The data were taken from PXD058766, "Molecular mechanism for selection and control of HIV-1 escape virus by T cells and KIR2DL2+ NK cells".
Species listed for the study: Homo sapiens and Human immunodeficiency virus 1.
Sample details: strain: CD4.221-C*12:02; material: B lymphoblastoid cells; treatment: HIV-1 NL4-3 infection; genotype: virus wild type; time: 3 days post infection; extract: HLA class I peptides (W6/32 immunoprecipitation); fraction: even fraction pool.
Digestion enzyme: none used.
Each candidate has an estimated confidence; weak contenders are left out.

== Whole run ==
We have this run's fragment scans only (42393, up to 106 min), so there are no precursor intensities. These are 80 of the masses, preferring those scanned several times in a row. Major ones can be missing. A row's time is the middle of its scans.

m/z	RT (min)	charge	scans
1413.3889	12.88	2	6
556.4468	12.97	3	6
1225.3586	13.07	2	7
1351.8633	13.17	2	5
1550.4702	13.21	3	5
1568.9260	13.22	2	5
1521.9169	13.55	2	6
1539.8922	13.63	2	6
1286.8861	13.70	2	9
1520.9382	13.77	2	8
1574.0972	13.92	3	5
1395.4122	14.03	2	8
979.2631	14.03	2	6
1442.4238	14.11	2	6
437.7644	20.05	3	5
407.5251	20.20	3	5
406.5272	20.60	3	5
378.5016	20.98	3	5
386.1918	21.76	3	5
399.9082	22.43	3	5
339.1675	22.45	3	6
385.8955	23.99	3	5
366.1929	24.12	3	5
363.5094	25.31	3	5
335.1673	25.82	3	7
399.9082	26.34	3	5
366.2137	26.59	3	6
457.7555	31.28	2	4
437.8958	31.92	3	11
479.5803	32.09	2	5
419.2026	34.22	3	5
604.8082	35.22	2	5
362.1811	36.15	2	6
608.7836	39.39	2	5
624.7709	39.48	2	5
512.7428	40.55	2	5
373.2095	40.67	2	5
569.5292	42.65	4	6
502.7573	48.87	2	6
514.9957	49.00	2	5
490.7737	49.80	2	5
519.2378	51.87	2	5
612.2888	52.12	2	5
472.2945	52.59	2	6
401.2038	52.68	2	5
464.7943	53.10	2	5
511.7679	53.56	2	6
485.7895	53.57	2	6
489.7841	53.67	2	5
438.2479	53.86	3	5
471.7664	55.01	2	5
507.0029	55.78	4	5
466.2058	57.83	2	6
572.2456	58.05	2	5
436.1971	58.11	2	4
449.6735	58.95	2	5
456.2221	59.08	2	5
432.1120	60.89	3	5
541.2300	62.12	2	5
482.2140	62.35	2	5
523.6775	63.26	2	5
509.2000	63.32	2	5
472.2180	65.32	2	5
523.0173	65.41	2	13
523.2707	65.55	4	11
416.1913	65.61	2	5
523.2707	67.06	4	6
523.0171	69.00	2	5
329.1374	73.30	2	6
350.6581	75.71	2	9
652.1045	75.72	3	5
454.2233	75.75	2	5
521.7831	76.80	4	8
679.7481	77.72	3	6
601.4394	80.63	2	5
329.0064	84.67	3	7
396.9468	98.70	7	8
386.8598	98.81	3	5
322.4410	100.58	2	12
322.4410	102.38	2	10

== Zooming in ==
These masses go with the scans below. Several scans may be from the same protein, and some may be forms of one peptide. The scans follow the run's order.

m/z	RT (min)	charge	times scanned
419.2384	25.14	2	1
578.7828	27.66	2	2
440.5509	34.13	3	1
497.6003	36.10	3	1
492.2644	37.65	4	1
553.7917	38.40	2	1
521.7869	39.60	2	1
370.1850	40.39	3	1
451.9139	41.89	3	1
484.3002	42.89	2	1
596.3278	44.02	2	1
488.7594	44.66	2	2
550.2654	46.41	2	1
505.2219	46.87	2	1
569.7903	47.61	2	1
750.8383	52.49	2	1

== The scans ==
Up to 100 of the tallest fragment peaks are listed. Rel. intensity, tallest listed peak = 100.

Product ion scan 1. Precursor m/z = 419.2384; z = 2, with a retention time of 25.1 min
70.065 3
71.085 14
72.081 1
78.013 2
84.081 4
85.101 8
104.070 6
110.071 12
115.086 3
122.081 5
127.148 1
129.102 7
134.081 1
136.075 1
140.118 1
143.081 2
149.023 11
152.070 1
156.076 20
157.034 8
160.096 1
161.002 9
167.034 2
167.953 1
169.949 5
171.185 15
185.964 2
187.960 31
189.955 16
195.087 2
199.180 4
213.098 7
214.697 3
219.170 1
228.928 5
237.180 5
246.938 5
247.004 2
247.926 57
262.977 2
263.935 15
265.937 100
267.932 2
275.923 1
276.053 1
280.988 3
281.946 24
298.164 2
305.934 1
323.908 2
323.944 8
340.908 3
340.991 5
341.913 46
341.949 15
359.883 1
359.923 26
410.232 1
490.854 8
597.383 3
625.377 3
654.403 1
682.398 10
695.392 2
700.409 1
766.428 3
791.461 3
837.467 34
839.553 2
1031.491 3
Plausible peptides:
1. AAARVGVGH [0.90]
Fragment matches:
72.081,Imm-V
110.071,Imm-H
115.086,a2
143.081,b2
156.076,y1
195.087,y2-H2O
213.098,y2
410.232,p-H2O(2+)
597.383,a7
625.377,b7
654.403,a8
682.398,b8
695.392,y7
766.428,y8
837.467,p

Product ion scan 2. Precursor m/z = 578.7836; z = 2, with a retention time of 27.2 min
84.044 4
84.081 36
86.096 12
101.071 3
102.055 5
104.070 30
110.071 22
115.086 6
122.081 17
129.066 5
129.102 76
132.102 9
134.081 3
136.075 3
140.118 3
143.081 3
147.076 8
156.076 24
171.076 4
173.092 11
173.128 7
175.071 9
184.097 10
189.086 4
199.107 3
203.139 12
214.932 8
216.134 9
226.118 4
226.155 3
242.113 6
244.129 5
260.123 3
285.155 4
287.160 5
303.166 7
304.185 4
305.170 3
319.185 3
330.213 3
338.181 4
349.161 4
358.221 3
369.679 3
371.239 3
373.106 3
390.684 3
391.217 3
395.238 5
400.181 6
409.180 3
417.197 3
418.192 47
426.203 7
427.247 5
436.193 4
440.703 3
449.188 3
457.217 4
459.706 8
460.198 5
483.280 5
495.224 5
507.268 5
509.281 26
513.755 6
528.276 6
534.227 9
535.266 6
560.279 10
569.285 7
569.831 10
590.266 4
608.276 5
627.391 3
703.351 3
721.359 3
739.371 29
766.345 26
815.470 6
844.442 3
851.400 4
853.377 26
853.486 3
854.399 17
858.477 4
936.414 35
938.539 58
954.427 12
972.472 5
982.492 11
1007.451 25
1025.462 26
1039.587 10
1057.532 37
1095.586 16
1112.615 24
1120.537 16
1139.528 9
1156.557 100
Plausible peptides:
1. SSKDPNHSTAL [0.99]
Fragment matches:
84.081,Imm-K-NH3
86.096,Imm-L/I
110.071,Imm-H
132.102,y1
147.076,a2
175.071,b2
203.139,y2
242.113,STA-H2O internal
260.123,STA internal
285.155,b3-H2O
303.166,b3
304.185,y3
349.161,PNH internal
391.217,y4
400.181,b4-H2O
418.192,b4
436.193,PNHS internal
528.276,y5
535.266,y10(2+)
608.276,PNHSTA internal
721.359,y7-H2O
739.371,y7
766.345,b7
853.377,b8
854.399,y8
936.414,b9-H2O
954.427,b9
982.492,y9
1007.451,b10-H2O
1025.462,b10
1156.557,p

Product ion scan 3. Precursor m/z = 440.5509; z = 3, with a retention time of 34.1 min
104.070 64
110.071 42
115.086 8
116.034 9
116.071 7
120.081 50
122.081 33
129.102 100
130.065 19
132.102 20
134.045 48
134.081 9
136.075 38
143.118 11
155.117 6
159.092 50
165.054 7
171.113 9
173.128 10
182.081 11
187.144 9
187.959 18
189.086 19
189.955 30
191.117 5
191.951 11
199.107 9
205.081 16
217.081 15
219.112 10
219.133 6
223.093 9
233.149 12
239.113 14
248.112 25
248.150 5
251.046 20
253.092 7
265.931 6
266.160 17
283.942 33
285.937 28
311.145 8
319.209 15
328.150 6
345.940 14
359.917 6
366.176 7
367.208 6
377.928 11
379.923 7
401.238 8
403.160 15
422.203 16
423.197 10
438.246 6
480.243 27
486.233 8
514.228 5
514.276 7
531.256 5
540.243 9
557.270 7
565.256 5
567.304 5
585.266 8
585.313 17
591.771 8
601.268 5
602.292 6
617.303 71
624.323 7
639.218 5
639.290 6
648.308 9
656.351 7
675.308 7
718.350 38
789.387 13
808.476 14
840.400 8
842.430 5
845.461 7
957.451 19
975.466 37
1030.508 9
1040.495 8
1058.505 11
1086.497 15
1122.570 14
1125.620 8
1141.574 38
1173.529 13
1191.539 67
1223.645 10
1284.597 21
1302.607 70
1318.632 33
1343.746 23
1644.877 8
Plausible peptides:
1. KSEWATHKFAD [0.99]
Fragment matches:
110.071,Imm-H
116.034,y1-H2O
120.081,Imm-F
134.045,y1
159.092,Imm-W
199.107,b2-NH3
205.081,y2
328.150,b3-NH3
367.208,THK internal
403.160,SEW internal
438.246,ATHK internal
480.243,y4
514.228,b4-NH3
514.276,THKF internal
531.256,b4
585.266,b5-NH3
602.292,b5
617.303,y5
718.350,y6
789.387,y7
840.400,b7
957.451,y8-H2O
975.466,y8
1086.497,y9-H2O
1173.529,y10-H2O
1191.539,y10

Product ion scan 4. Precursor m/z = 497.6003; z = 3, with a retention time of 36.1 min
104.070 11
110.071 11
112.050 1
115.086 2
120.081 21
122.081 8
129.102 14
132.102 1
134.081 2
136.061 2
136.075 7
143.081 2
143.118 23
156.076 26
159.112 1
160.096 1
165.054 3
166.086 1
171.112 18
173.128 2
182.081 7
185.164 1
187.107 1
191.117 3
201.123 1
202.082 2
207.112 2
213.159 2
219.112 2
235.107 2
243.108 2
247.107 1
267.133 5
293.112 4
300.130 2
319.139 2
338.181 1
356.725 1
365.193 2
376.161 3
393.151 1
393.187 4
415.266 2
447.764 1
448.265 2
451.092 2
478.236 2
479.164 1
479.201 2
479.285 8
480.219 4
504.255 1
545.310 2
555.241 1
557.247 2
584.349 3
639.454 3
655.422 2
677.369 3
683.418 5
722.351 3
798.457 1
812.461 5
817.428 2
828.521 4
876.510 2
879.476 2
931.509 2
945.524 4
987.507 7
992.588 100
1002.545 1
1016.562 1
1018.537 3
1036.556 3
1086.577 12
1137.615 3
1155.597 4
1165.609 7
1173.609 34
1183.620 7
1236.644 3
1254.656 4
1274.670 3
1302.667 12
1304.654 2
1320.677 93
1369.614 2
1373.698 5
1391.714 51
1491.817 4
Plausible peptides:
1. VAFSVARAGQKGYH [0.99]
Fragment matches:
110.071,Imm-H
120.081,Imm-F
136.075,Imm-Y
143.118,a2
156.076,y1
159.112,SV-CO internal
171.112,b2
187.107,SV internal
191.117,AF-CO internal
207.112,FS-CO internal
219.112,AF internal
235.107,FS internal
319.139,y2
376.161,y3
504.255,y4
987.507,y9
1086.577,y10
1155.597,y11-H2O
1173.609,y11
1302.667,y12-H2O
1320.677,y12
1373.698,y13-H2O
1391.714,y13

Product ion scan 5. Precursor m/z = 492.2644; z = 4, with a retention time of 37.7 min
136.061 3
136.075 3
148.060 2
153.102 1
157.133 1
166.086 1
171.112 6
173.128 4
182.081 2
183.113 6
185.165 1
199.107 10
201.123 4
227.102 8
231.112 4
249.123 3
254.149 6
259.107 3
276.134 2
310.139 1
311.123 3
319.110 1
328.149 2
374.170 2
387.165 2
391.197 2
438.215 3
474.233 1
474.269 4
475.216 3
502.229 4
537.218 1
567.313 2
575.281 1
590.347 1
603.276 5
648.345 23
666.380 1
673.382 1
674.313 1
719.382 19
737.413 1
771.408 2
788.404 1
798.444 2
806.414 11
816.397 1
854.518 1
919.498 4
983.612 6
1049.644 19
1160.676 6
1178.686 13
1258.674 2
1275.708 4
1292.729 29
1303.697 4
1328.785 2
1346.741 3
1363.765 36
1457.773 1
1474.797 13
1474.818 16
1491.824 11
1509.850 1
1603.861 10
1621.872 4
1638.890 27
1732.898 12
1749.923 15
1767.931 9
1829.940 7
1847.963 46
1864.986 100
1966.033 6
Plausible peptides:
1. TPEFQANEVRKVKKYE [0.99]
Fragment matches:
136.075,Imm-Y
148.060,y1
171.112,a2
199.107,b2
227.102,PE internal
276.134,FQ internal
310.139,b3-H2O
311.123,y2
328.149,b3
374.170,PEF internal
475.216,b4
502.229,PEFQ internal
567.313,y4
575.281,a5
603.276,b5
666.380,y5
673.382,y11-H2O(2+)
674.313,b6
737.413,y12-H2O(2+)
1049.644,y8
1160.676,y9-H2O
1178.686,y9
1275.708,y10-NH3
1292.729,y10
1346.741,y11-NH3
1363.765,y11
1474.797,y12-NH3
1491.824,y12
1621.872,y13-NH3
1638.890,y13
1749.923,y14-H2O
1767.931,y14
1847.963,y15-NH3
1864.986,y15
1966.033,p

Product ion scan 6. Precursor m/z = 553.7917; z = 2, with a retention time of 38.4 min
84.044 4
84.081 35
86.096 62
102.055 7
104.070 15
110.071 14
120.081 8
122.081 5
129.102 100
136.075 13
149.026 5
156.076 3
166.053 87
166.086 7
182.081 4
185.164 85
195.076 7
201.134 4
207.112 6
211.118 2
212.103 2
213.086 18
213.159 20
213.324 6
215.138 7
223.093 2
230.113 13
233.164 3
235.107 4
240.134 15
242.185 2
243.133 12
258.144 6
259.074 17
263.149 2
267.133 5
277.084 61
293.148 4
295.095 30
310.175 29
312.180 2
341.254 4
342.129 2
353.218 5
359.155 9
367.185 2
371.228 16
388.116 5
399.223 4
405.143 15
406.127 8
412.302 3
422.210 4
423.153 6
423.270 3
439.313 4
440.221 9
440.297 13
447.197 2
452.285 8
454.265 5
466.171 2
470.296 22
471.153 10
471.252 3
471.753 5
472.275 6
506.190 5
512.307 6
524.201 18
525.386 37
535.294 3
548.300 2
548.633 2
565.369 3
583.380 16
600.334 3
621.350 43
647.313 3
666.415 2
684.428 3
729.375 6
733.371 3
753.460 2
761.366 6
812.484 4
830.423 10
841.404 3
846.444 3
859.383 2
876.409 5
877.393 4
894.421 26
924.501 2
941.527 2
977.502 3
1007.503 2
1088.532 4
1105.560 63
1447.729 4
Plausible peptides:
1. VIKEITQEM[Oxidation] [0.99]
Fragment matches:
84.044,Imm-E-H2O
84.081,Imm-K-NH3
86.096,Imm-L/I
102.055,Imm-E
166.053,y1
185.164,a2
212.103,TQ-H2O internal
213.159,b2
215.138,IT internal
230.113,TQ internal
240.134,KE-H2O internal
242.185,IK internal
243.133,EI internal
258.144,KE internal
277.084,y2-H2O
295.095,y2
341.254,b3
353.218,IKE-H2O internal
359.155,y3-CH4SO
371.228,IKE internal
405.143,y3-H2O
406.127,y3-NH3
423.153,y3
452.285,b4-H2O
470.296,b4
472.275,KEIT internal
506.190,y4-H2O
524.201,y4
565.369,b5-H2O
583.380,b5
666.415,b6-H2O
684.428,b6
812.484,b7
830.423,y7-CH4SO
876.409,y7-H2O
877.393,y7-NH3
894.421,y7
924.501,b8-NH3
941.527,b8
1007.503,y8

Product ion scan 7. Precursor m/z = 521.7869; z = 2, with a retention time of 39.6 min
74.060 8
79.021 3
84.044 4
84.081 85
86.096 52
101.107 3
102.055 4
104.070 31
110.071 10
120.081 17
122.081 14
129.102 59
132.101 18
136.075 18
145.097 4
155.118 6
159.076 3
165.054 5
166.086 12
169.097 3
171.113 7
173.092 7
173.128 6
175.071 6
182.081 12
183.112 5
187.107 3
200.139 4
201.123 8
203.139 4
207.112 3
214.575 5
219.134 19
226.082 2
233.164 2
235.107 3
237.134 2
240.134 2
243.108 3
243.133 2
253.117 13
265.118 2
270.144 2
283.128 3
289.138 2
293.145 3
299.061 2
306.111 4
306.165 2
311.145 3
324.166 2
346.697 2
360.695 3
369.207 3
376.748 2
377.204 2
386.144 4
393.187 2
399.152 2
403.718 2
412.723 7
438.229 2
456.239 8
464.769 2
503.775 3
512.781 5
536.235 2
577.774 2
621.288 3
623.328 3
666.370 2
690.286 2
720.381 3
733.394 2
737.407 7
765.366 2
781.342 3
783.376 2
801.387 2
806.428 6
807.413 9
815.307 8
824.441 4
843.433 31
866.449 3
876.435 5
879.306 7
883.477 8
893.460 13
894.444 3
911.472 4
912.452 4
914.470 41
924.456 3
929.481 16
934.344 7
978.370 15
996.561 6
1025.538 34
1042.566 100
Plausible peptides:
1. KAFRYASSL [0.99]
Fragment matches:
84.081,Imm-K-NH3
86.096,Imm-L/I
101.107,a1
120.081,Imm-F
132.101,y1
136.075,Imm-Y
183.112,b2-NH3
200.139,b2
201.123,y2-H2O
219.134,y2
306.165,y3
360.695,b6-NH3(2+)
369.207,b6(2+)
377.204,y4
403.718,b7-H2O(2+)
412.723,b7(2+)
456.239,b8(2+)
512.781,p-H2O(2+)
666.370,b5
720.381,b6-NH3
737.407,b6
806.428,b7-H2O
807.413,b7-NH3
824.441,b7
843.433,y7
883.477,a8
893.460,b8-H2O
894.444,b8-NH3
911.472,b8
914.470,y8
1042.566,p

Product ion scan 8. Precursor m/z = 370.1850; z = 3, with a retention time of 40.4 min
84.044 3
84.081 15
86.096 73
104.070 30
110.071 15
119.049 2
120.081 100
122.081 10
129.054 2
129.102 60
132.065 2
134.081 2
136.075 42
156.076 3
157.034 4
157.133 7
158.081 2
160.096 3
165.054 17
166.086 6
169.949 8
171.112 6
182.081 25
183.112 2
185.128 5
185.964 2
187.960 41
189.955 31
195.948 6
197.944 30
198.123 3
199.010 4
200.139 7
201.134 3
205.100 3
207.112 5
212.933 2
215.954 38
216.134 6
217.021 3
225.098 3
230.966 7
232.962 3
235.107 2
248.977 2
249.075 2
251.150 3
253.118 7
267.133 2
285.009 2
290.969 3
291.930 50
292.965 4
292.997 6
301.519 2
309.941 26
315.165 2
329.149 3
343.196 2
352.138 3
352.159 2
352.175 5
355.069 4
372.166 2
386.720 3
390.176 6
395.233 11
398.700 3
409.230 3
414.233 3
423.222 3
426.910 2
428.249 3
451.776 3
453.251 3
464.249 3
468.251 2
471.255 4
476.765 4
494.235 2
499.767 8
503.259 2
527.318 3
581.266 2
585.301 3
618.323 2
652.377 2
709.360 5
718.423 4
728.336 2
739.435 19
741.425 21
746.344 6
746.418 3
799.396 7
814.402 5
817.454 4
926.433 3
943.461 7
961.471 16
Plausible peptides:
1. FSKNEIHSF [0.99]
Fragment matches:
84.044,Imm-E-H2O
84.081,Imm-K-NH3
86.096,Imm-L/I
110.071,Imm-H
120.081,Imm-F
166.086,y1
207.112,a2
235.107,b2
253.118,y2
372.166,y3-H2O
390.176,y3
494.235,NEIH internal
503.259,y4
728.336,y6-H2O
746.344,y6
926.433,b8-NH3
943.461,b8
961.471,y8

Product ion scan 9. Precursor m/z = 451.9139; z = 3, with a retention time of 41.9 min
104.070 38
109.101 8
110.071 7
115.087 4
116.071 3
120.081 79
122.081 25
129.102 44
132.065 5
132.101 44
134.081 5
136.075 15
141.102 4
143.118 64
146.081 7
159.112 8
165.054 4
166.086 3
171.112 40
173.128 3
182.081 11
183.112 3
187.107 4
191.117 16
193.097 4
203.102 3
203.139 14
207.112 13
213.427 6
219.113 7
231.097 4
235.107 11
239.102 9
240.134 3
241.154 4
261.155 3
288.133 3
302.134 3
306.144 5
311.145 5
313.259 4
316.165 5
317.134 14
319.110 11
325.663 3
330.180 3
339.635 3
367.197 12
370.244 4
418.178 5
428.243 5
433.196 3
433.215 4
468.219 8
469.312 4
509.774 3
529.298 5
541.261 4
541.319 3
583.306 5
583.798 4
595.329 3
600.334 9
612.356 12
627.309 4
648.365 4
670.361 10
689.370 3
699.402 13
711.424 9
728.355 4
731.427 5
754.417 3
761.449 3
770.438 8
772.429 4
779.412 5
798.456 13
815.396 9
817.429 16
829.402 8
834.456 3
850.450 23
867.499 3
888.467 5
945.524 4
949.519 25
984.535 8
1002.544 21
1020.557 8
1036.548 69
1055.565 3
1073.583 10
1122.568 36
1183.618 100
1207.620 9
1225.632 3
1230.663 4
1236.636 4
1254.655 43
Against scan 4, this peptide measures about 137.06 Da lighter. Recurring here: that scan's b2. Shifted by that mass: scan 4's y2 to 182.081 (y1 here), y3 to 239.102 (y2 here), y4 to 367.197 (y3 here), y9 to 850.450 (y8 here), y10 to 949.519 (y9 here).
Plausible peptides:
1. VAFSVARAGQKGY [0.99]
Fragment matches:
120.081,Imm-F
136.075,Imm-Y
143.118,a2
159.112,SV-CO internal
171.112,b2
182.081,y1
187.107,SV internal
191.117,AF-CO internal
207.112,FS-CO internal
219.113,AF internal
235.107,FS internal
239.102,y2
288.133,AFS-H2O internal
306.144,AFS internal
367.197,y3
509.774,y10-H2O(2+)
583.306,y11-H2O(2+)
583.798,y11-NH3(2+)
779.412,y7
850.450,y8
949.519,y9
1036.548,y10
1183.618,y11
1236.636,y12-H2O
1254.655,y12

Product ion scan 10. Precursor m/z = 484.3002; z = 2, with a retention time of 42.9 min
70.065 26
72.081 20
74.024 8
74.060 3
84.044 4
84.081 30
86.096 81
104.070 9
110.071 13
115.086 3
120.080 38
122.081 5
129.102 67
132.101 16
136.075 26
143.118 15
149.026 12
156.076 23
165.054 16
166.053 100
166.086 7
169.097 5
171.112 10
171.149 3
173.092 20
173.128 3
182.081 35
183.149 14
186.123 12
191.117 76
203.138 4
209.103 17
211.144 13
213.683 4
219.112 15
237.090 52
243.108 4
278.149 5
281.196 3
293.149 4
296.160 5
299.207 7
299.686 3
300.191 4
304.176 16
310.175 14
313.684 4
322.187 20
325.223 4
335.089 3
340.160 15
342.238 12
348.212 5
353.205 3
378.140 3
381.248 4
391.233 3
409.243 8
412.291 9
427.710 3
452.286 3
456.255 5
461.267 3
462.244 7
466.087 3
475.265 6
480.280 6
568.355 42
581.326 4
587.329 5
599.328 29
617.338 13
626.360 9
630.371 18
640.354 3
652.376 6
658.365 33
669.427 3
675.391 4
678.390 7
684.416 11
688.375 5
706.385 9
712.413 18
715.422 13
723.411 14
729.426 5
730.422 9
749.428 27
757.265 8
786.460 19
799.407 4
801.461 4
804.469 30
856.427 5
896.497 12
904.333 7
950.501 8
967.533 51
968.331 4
Plausible peptides:
1. AVKQQAPIL [0.80]
Fragment matches:
70.065,Imm-P
72.081,Imm-V
84.044,Imm-Q-NH3
84.081,Imm-K-NH3
86.096,Imm-L/I
132.101,y1
143.118,a2
171.112,b2
281.196,b3-H2O
299.207,b3
313.684,b6(2+)
342.238,y3
353.205,b7-H2O(2+)
626.360,b6
706.385,b7-NH3
723.411,b7

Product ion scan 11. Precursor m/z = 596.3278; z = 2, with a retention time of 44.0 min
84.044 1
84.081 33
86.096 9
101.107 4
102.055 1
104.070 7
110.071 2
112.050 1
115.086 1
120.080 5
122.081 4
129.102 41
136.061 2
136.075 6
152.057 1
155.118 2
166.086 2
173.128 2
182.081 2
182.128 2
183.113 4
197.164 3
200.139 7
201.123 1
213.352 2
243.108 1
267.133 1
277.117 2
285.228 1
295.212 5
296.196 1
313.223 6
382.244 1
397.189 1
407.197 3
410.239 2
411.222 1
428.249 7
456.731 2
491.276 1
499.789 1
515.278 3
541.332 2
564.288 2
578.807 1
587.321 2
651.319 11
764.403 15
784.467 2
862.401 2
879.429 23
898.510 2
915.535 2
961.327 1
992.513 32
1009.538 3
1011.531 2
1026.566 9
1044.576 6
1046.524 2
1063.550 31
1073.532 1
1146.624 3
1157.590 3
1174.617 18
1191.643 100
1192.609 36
Plausible peptides:
1. KAIDLSRNQF [0.99]
Fragment matches:
84.044,Imm-Q-NH3
84.081,Imm-K-NH3
86.096,Imm-L/I
101.107,a1
120.080,Imm-F
166.086,y1
182.128,b2-H2O
183.113,b2-NH3
200.139,b2
277.117,y2-NH3
285.228,a3
295.212,b3-H2O
296.196,b3-NH3
313.223,b3
410.239,b4-H2O
411.222,b4-NH3
428.249,b4
541.332,b5
564.288,y4
587.321,p-H2O(2+)
651.319,y5
764.403,y6
784.467,b7
862.401,y7-NH3
879.429,y7
898.510,b8
992.513,y8
1009.538,b9-NH3
1026.566,b9
1046.524,y9-NH3
1063.550,y9
1191.643,p

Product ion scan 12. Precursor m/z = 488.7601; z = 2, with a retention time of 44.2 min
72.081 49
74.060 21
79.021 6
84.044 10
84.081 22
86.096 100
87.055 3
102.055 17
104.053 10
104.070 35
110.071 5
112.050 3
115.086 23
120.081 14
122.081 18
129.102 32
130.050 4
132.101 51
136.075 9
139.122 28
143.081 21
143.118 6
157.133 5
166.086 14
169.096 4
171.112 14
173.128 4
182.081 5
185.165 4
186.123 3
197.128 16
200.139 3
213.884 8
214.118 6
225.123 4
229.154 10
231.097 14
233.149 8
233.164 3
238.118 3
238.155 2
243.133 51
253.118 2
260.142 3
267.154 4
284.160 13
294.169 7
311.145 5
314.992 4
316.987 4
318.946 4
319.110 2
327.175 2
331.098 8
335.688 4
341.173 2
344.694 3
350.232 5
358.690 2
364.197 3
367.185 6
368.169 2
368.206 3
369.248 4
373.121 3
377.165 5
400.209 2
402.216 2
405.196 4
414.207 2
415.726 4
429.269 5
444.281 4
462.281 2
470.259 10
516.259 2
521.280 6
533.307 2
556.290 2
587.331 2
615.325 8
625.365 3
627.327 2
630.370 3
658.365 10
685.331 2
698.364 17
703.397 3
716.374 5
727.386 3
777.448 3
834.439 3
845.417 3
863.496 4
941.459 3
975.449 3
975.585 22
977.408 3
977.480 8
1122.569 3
Plausible peptides:
1. AAMKNVTEL [0.99]
Fragment matches:
72.081,Imm-V
74.060,Imm-T
84.044,Imm-E-H2O
84.081,Imm-K-NH3
86.096,Imm-L/I
87.055,Imm-N
102.055,Imm-E
104.053,Imm-M
115.086,a2
132.101,y1
143.081,b2
243.133,y2-H2O
358.690,b7(2+)
402.216,b4
414.207,b8-H2O(2+)
516.259,b5
587.331,a6
615.325,b6
698.364,b7-H2O
703.397,y6
716.374,b7
834.439,y7
845.417,b8

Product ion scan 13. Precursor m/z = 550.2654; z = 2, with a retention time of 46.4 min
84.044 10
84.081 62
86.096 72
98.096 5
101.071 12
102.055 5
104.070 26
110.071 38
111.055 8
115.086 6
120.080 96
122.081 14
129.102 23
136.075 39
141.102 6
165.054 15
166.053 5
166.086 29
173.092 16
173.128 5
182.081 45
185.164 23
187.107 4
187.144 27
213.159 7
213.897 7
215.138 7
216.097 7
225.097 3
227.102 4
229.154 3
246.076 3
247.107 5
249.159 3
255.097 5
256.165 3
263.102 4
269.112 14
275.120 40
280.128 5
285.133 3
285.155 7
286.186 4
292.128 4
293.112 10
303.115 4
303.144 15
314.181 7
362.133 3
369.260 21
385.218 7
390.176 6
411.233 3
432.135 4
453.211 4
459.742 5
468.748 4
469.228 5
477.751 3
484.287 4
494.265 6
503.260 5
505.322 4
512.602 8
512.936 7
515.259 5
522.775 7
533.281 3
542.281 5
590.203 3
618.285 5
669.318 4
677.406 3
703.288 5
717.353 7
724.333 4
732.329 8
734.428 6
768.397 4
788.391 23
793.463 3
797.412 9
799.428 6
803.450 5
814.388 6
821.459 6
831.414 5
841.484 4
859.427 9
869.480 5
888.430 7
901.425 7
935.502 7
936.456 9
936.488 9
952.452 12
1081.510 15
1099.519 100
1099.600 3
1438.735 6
Plausible peptides: unassigned

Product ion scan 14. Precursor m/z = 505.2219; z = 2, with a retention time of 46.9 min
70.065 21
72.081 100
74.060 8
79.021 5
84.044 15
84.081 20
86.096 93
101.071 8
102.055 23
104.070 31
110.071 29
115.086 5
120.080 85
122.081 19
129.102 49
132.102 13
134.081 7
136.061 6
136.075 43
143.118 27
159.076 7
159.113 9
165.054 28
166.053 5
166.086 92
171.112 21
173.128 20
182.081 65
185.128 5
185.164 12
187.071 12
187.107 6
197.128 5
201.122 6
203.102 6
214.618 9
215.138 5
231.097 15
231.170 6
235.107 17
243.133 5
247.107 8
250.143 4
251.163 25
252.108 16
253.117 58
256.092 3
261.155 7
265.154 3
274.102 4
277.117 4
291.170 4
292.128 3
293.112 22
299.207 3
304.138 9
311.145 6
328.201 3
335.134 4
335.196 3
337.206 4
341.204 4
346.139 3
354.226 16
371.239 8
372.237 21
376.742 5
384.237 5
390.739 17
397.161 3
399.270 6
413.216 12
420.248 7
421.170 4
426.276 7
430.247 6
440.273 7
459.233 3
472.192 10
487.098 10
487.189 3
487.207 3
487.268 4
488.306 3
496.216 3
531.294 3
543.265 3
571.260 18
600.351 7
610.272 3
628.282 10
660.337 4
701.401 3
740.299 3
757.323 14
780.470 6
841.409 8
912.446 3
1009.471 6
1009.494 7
Plausible peptides:
1. HNYGVGESF [0.95]
Fragment matches:
72.081,Imm-V
84.044,Imm-E-H2O
102.055,Imm-E
110.071,Imm-H
120.080,Imm-F
136.075,Imm-Y
166.086,y1
235.107,y2-H2O
252.108,b2
253.117,y2
256.092,GES-H2O internal
274.102,GES internal
335.134,NYG internal
397.161,b3-H2O
421.170,y4-H2O
472.192,b4
496.216,p-H2O(2+)
543.265,a5
571.260,b5
610.272,b6-H2O
628.282,b6
740.299,b7-NH3
757.323,b7

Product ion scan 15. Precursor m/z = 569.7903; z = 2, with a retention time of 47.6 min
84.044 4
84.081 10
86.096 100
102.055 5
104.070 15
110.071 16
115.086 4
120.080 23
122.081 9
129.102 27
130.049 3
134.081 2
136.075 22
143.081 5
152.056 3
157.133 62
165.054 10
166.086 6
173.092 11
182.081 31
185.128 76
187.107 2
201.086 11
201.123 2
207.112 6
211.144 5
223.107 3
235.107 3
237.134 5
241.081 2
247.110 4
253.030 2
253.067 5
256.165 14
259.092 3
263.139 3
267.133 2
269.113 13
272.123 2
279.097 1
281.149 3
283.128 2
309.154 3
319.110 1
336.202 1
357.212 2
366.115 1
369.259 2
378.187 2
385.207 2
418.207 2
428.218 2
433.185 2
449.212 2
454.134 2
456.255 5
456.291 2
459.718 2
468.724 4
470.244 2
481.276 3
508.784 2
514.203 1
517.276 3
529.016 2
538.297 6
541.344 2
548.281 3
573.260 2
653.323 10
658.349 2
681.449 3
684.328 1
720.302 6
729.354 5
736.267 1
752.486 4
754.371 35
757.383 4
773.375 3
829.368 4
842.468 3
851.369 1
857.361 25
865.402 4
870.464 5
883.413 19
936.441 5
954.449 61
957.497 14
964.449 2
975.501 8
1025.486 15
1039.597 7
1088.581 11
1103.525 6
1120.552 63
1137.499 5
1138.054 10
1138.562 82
Plausible peptides:
1. LAAETDRLSY [0.99]
Fragment matches:
84.044,Imm-E-H2O
86.096,Imm-L/I
102.055,Imm-E
115.086,AA-CO internal
136.075,Imm-Y
143.081,AA internal
157.133,a2
173.092,AE-CO internal
182.081,y1
185.128,b2
201.086,AE internal
201.123,LS internal
256.165,b3
269.113,y2
272.123,AAE internal
357.212,a4
385.207,b4
468.724,y8-H2O(2+)
470.244,b9-H2O(2+)
538.297,y4
653.323,y5
754.371,y6
757.383,b7
842.468,a8
865.402,y7-H2O
870.464,b8
883.413,y7
936.441,y8-H2O
954.449,y8
957.497,b9
1025.486,y9

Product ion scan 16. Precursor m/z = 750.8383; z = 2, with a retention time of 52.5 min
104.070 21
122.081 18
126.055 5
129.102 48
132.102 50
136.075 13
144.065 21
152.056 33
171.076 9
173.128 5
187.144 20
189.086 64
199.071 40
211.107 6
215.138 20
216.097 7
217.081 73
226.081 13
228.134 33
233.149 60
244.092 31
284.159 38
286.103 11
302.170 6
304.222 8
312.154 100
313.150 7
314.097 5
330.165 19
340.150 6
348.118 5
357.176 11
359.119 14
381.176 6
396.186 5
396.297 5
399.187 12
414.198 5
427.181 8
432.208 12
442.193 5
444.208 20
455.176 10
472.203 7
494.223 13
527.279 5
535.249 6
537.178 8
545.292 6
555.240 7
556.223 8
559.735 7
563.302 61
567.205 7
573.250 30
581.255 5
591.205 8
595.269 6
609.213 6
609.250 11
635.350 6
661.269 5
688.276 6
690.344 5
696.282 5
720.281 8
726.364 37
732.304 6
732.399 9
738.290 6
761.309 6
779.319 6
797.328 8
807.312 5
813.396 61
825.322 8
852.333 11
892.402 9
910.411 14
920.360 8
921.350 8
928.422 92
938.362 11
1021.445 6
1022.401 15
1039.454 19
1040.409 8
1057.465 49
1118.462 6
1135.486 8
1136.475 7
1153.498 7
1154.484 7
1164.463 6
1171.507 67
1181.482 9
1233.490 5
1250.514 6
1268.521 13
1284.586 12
Plausible peptides:
1. DTLNEDSYKDSTL [0.99]
Fragment matches:
132.102,y1
136.075,Imm-Y
189.086,a2
199.071,b2-H2O
215.138,y2-H2O
216.097,NE-CO internal
217.081,b2
226.081,NE-H2O internal
228.134,LN internal
233.149,y2
244.092,NE internal
302.170,a3
312.154,b3-H2O
330.165,b3
357.176,LNE internal
359.119,NED internal
427.181,b4-NH3
432.208,KDST internal
444.208,b4
472.203,LNED internal
494.223,DSYK internal
545.292,y5-H2O
555.240,b5-H2O
556.223,b5-NH3
563.302,y5
573.250,b5
688.276,b6
726.364,y6
813.396,y7
910.411,y8-H2O
920.360,b8-H2O
921.350,b8-NH3
928.422,y8
938.362,b8
1039.454,y9-H2O
1057.465,y9
1153.498,y10-H2O
1154.484,y10-NH3
1164.463,b10-NH3
1171.507,y10
1181.482,b10
1250.514,b11-H2O
1268.521,b11
1284.586,y11

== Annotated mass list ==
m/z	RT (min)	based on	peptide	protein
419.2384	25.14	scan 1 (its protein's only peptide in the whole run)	AAARVGVGH	MPG (rests on one peptide)
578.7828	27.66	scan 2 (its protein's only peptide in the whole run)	SSKDPNHSTAL	NGRN (rests on one peptide)
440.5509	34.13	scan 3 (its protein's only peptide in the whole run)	KSEWATHKFAD	IL6ST (rests on one peptide)
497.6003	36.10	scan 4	VAFSVARAGQKGYH	RPL3
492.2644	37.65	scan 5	TPEFQANEVRKVKKYE	IMPDH2
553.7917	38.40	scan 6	VIKEITQEM[Oxidation]	SPG11
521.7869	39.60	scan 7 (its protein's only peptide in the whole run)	KAFRYASSL	ZNF124 (rests on one peptide)
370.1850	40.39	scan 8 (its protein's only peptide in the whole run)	FSKNEIHSF	CYB5R4 (rests on one peptide)
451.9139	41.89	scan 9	VAFSVARAGQKGY	RPL3
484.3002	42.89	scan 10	AVKQQAPIL (uncertain)	SPG11, if the peptide is right
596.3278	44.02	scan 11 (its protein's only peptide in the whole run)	KAIDLSRNQF	LRRC20 (rests on one peptide)
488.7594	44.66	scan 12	AAMKNVTEL	YWHAG
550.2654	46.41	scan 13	unknown	-
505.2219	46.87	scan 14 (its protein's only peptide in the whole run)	HNYGVGESF	HLA-DRB3 (or a close relative) (rests on one peptide)
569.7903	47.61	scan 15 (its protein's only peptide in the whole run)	LAAETDRLSY	POLR1E (rests on one peptide)
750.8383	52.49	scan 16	DTLNEDSYKDSTL	YWHAG (or a close relative)

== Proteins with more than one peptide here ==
- Scans 4 and 9: 2 peptides of Large ribosomal subunit protein uL3 (RPL3, P39023). These scans cover residues 262-275 of its 403 residues.
- Scans 12 and 16: 2 peptides of 14-3-3 protein gamma (YWHAG, P61981). These scans cover residues 25-33 and 209-221 of its 247 residues. 1 of the peptides could also come from a close relative.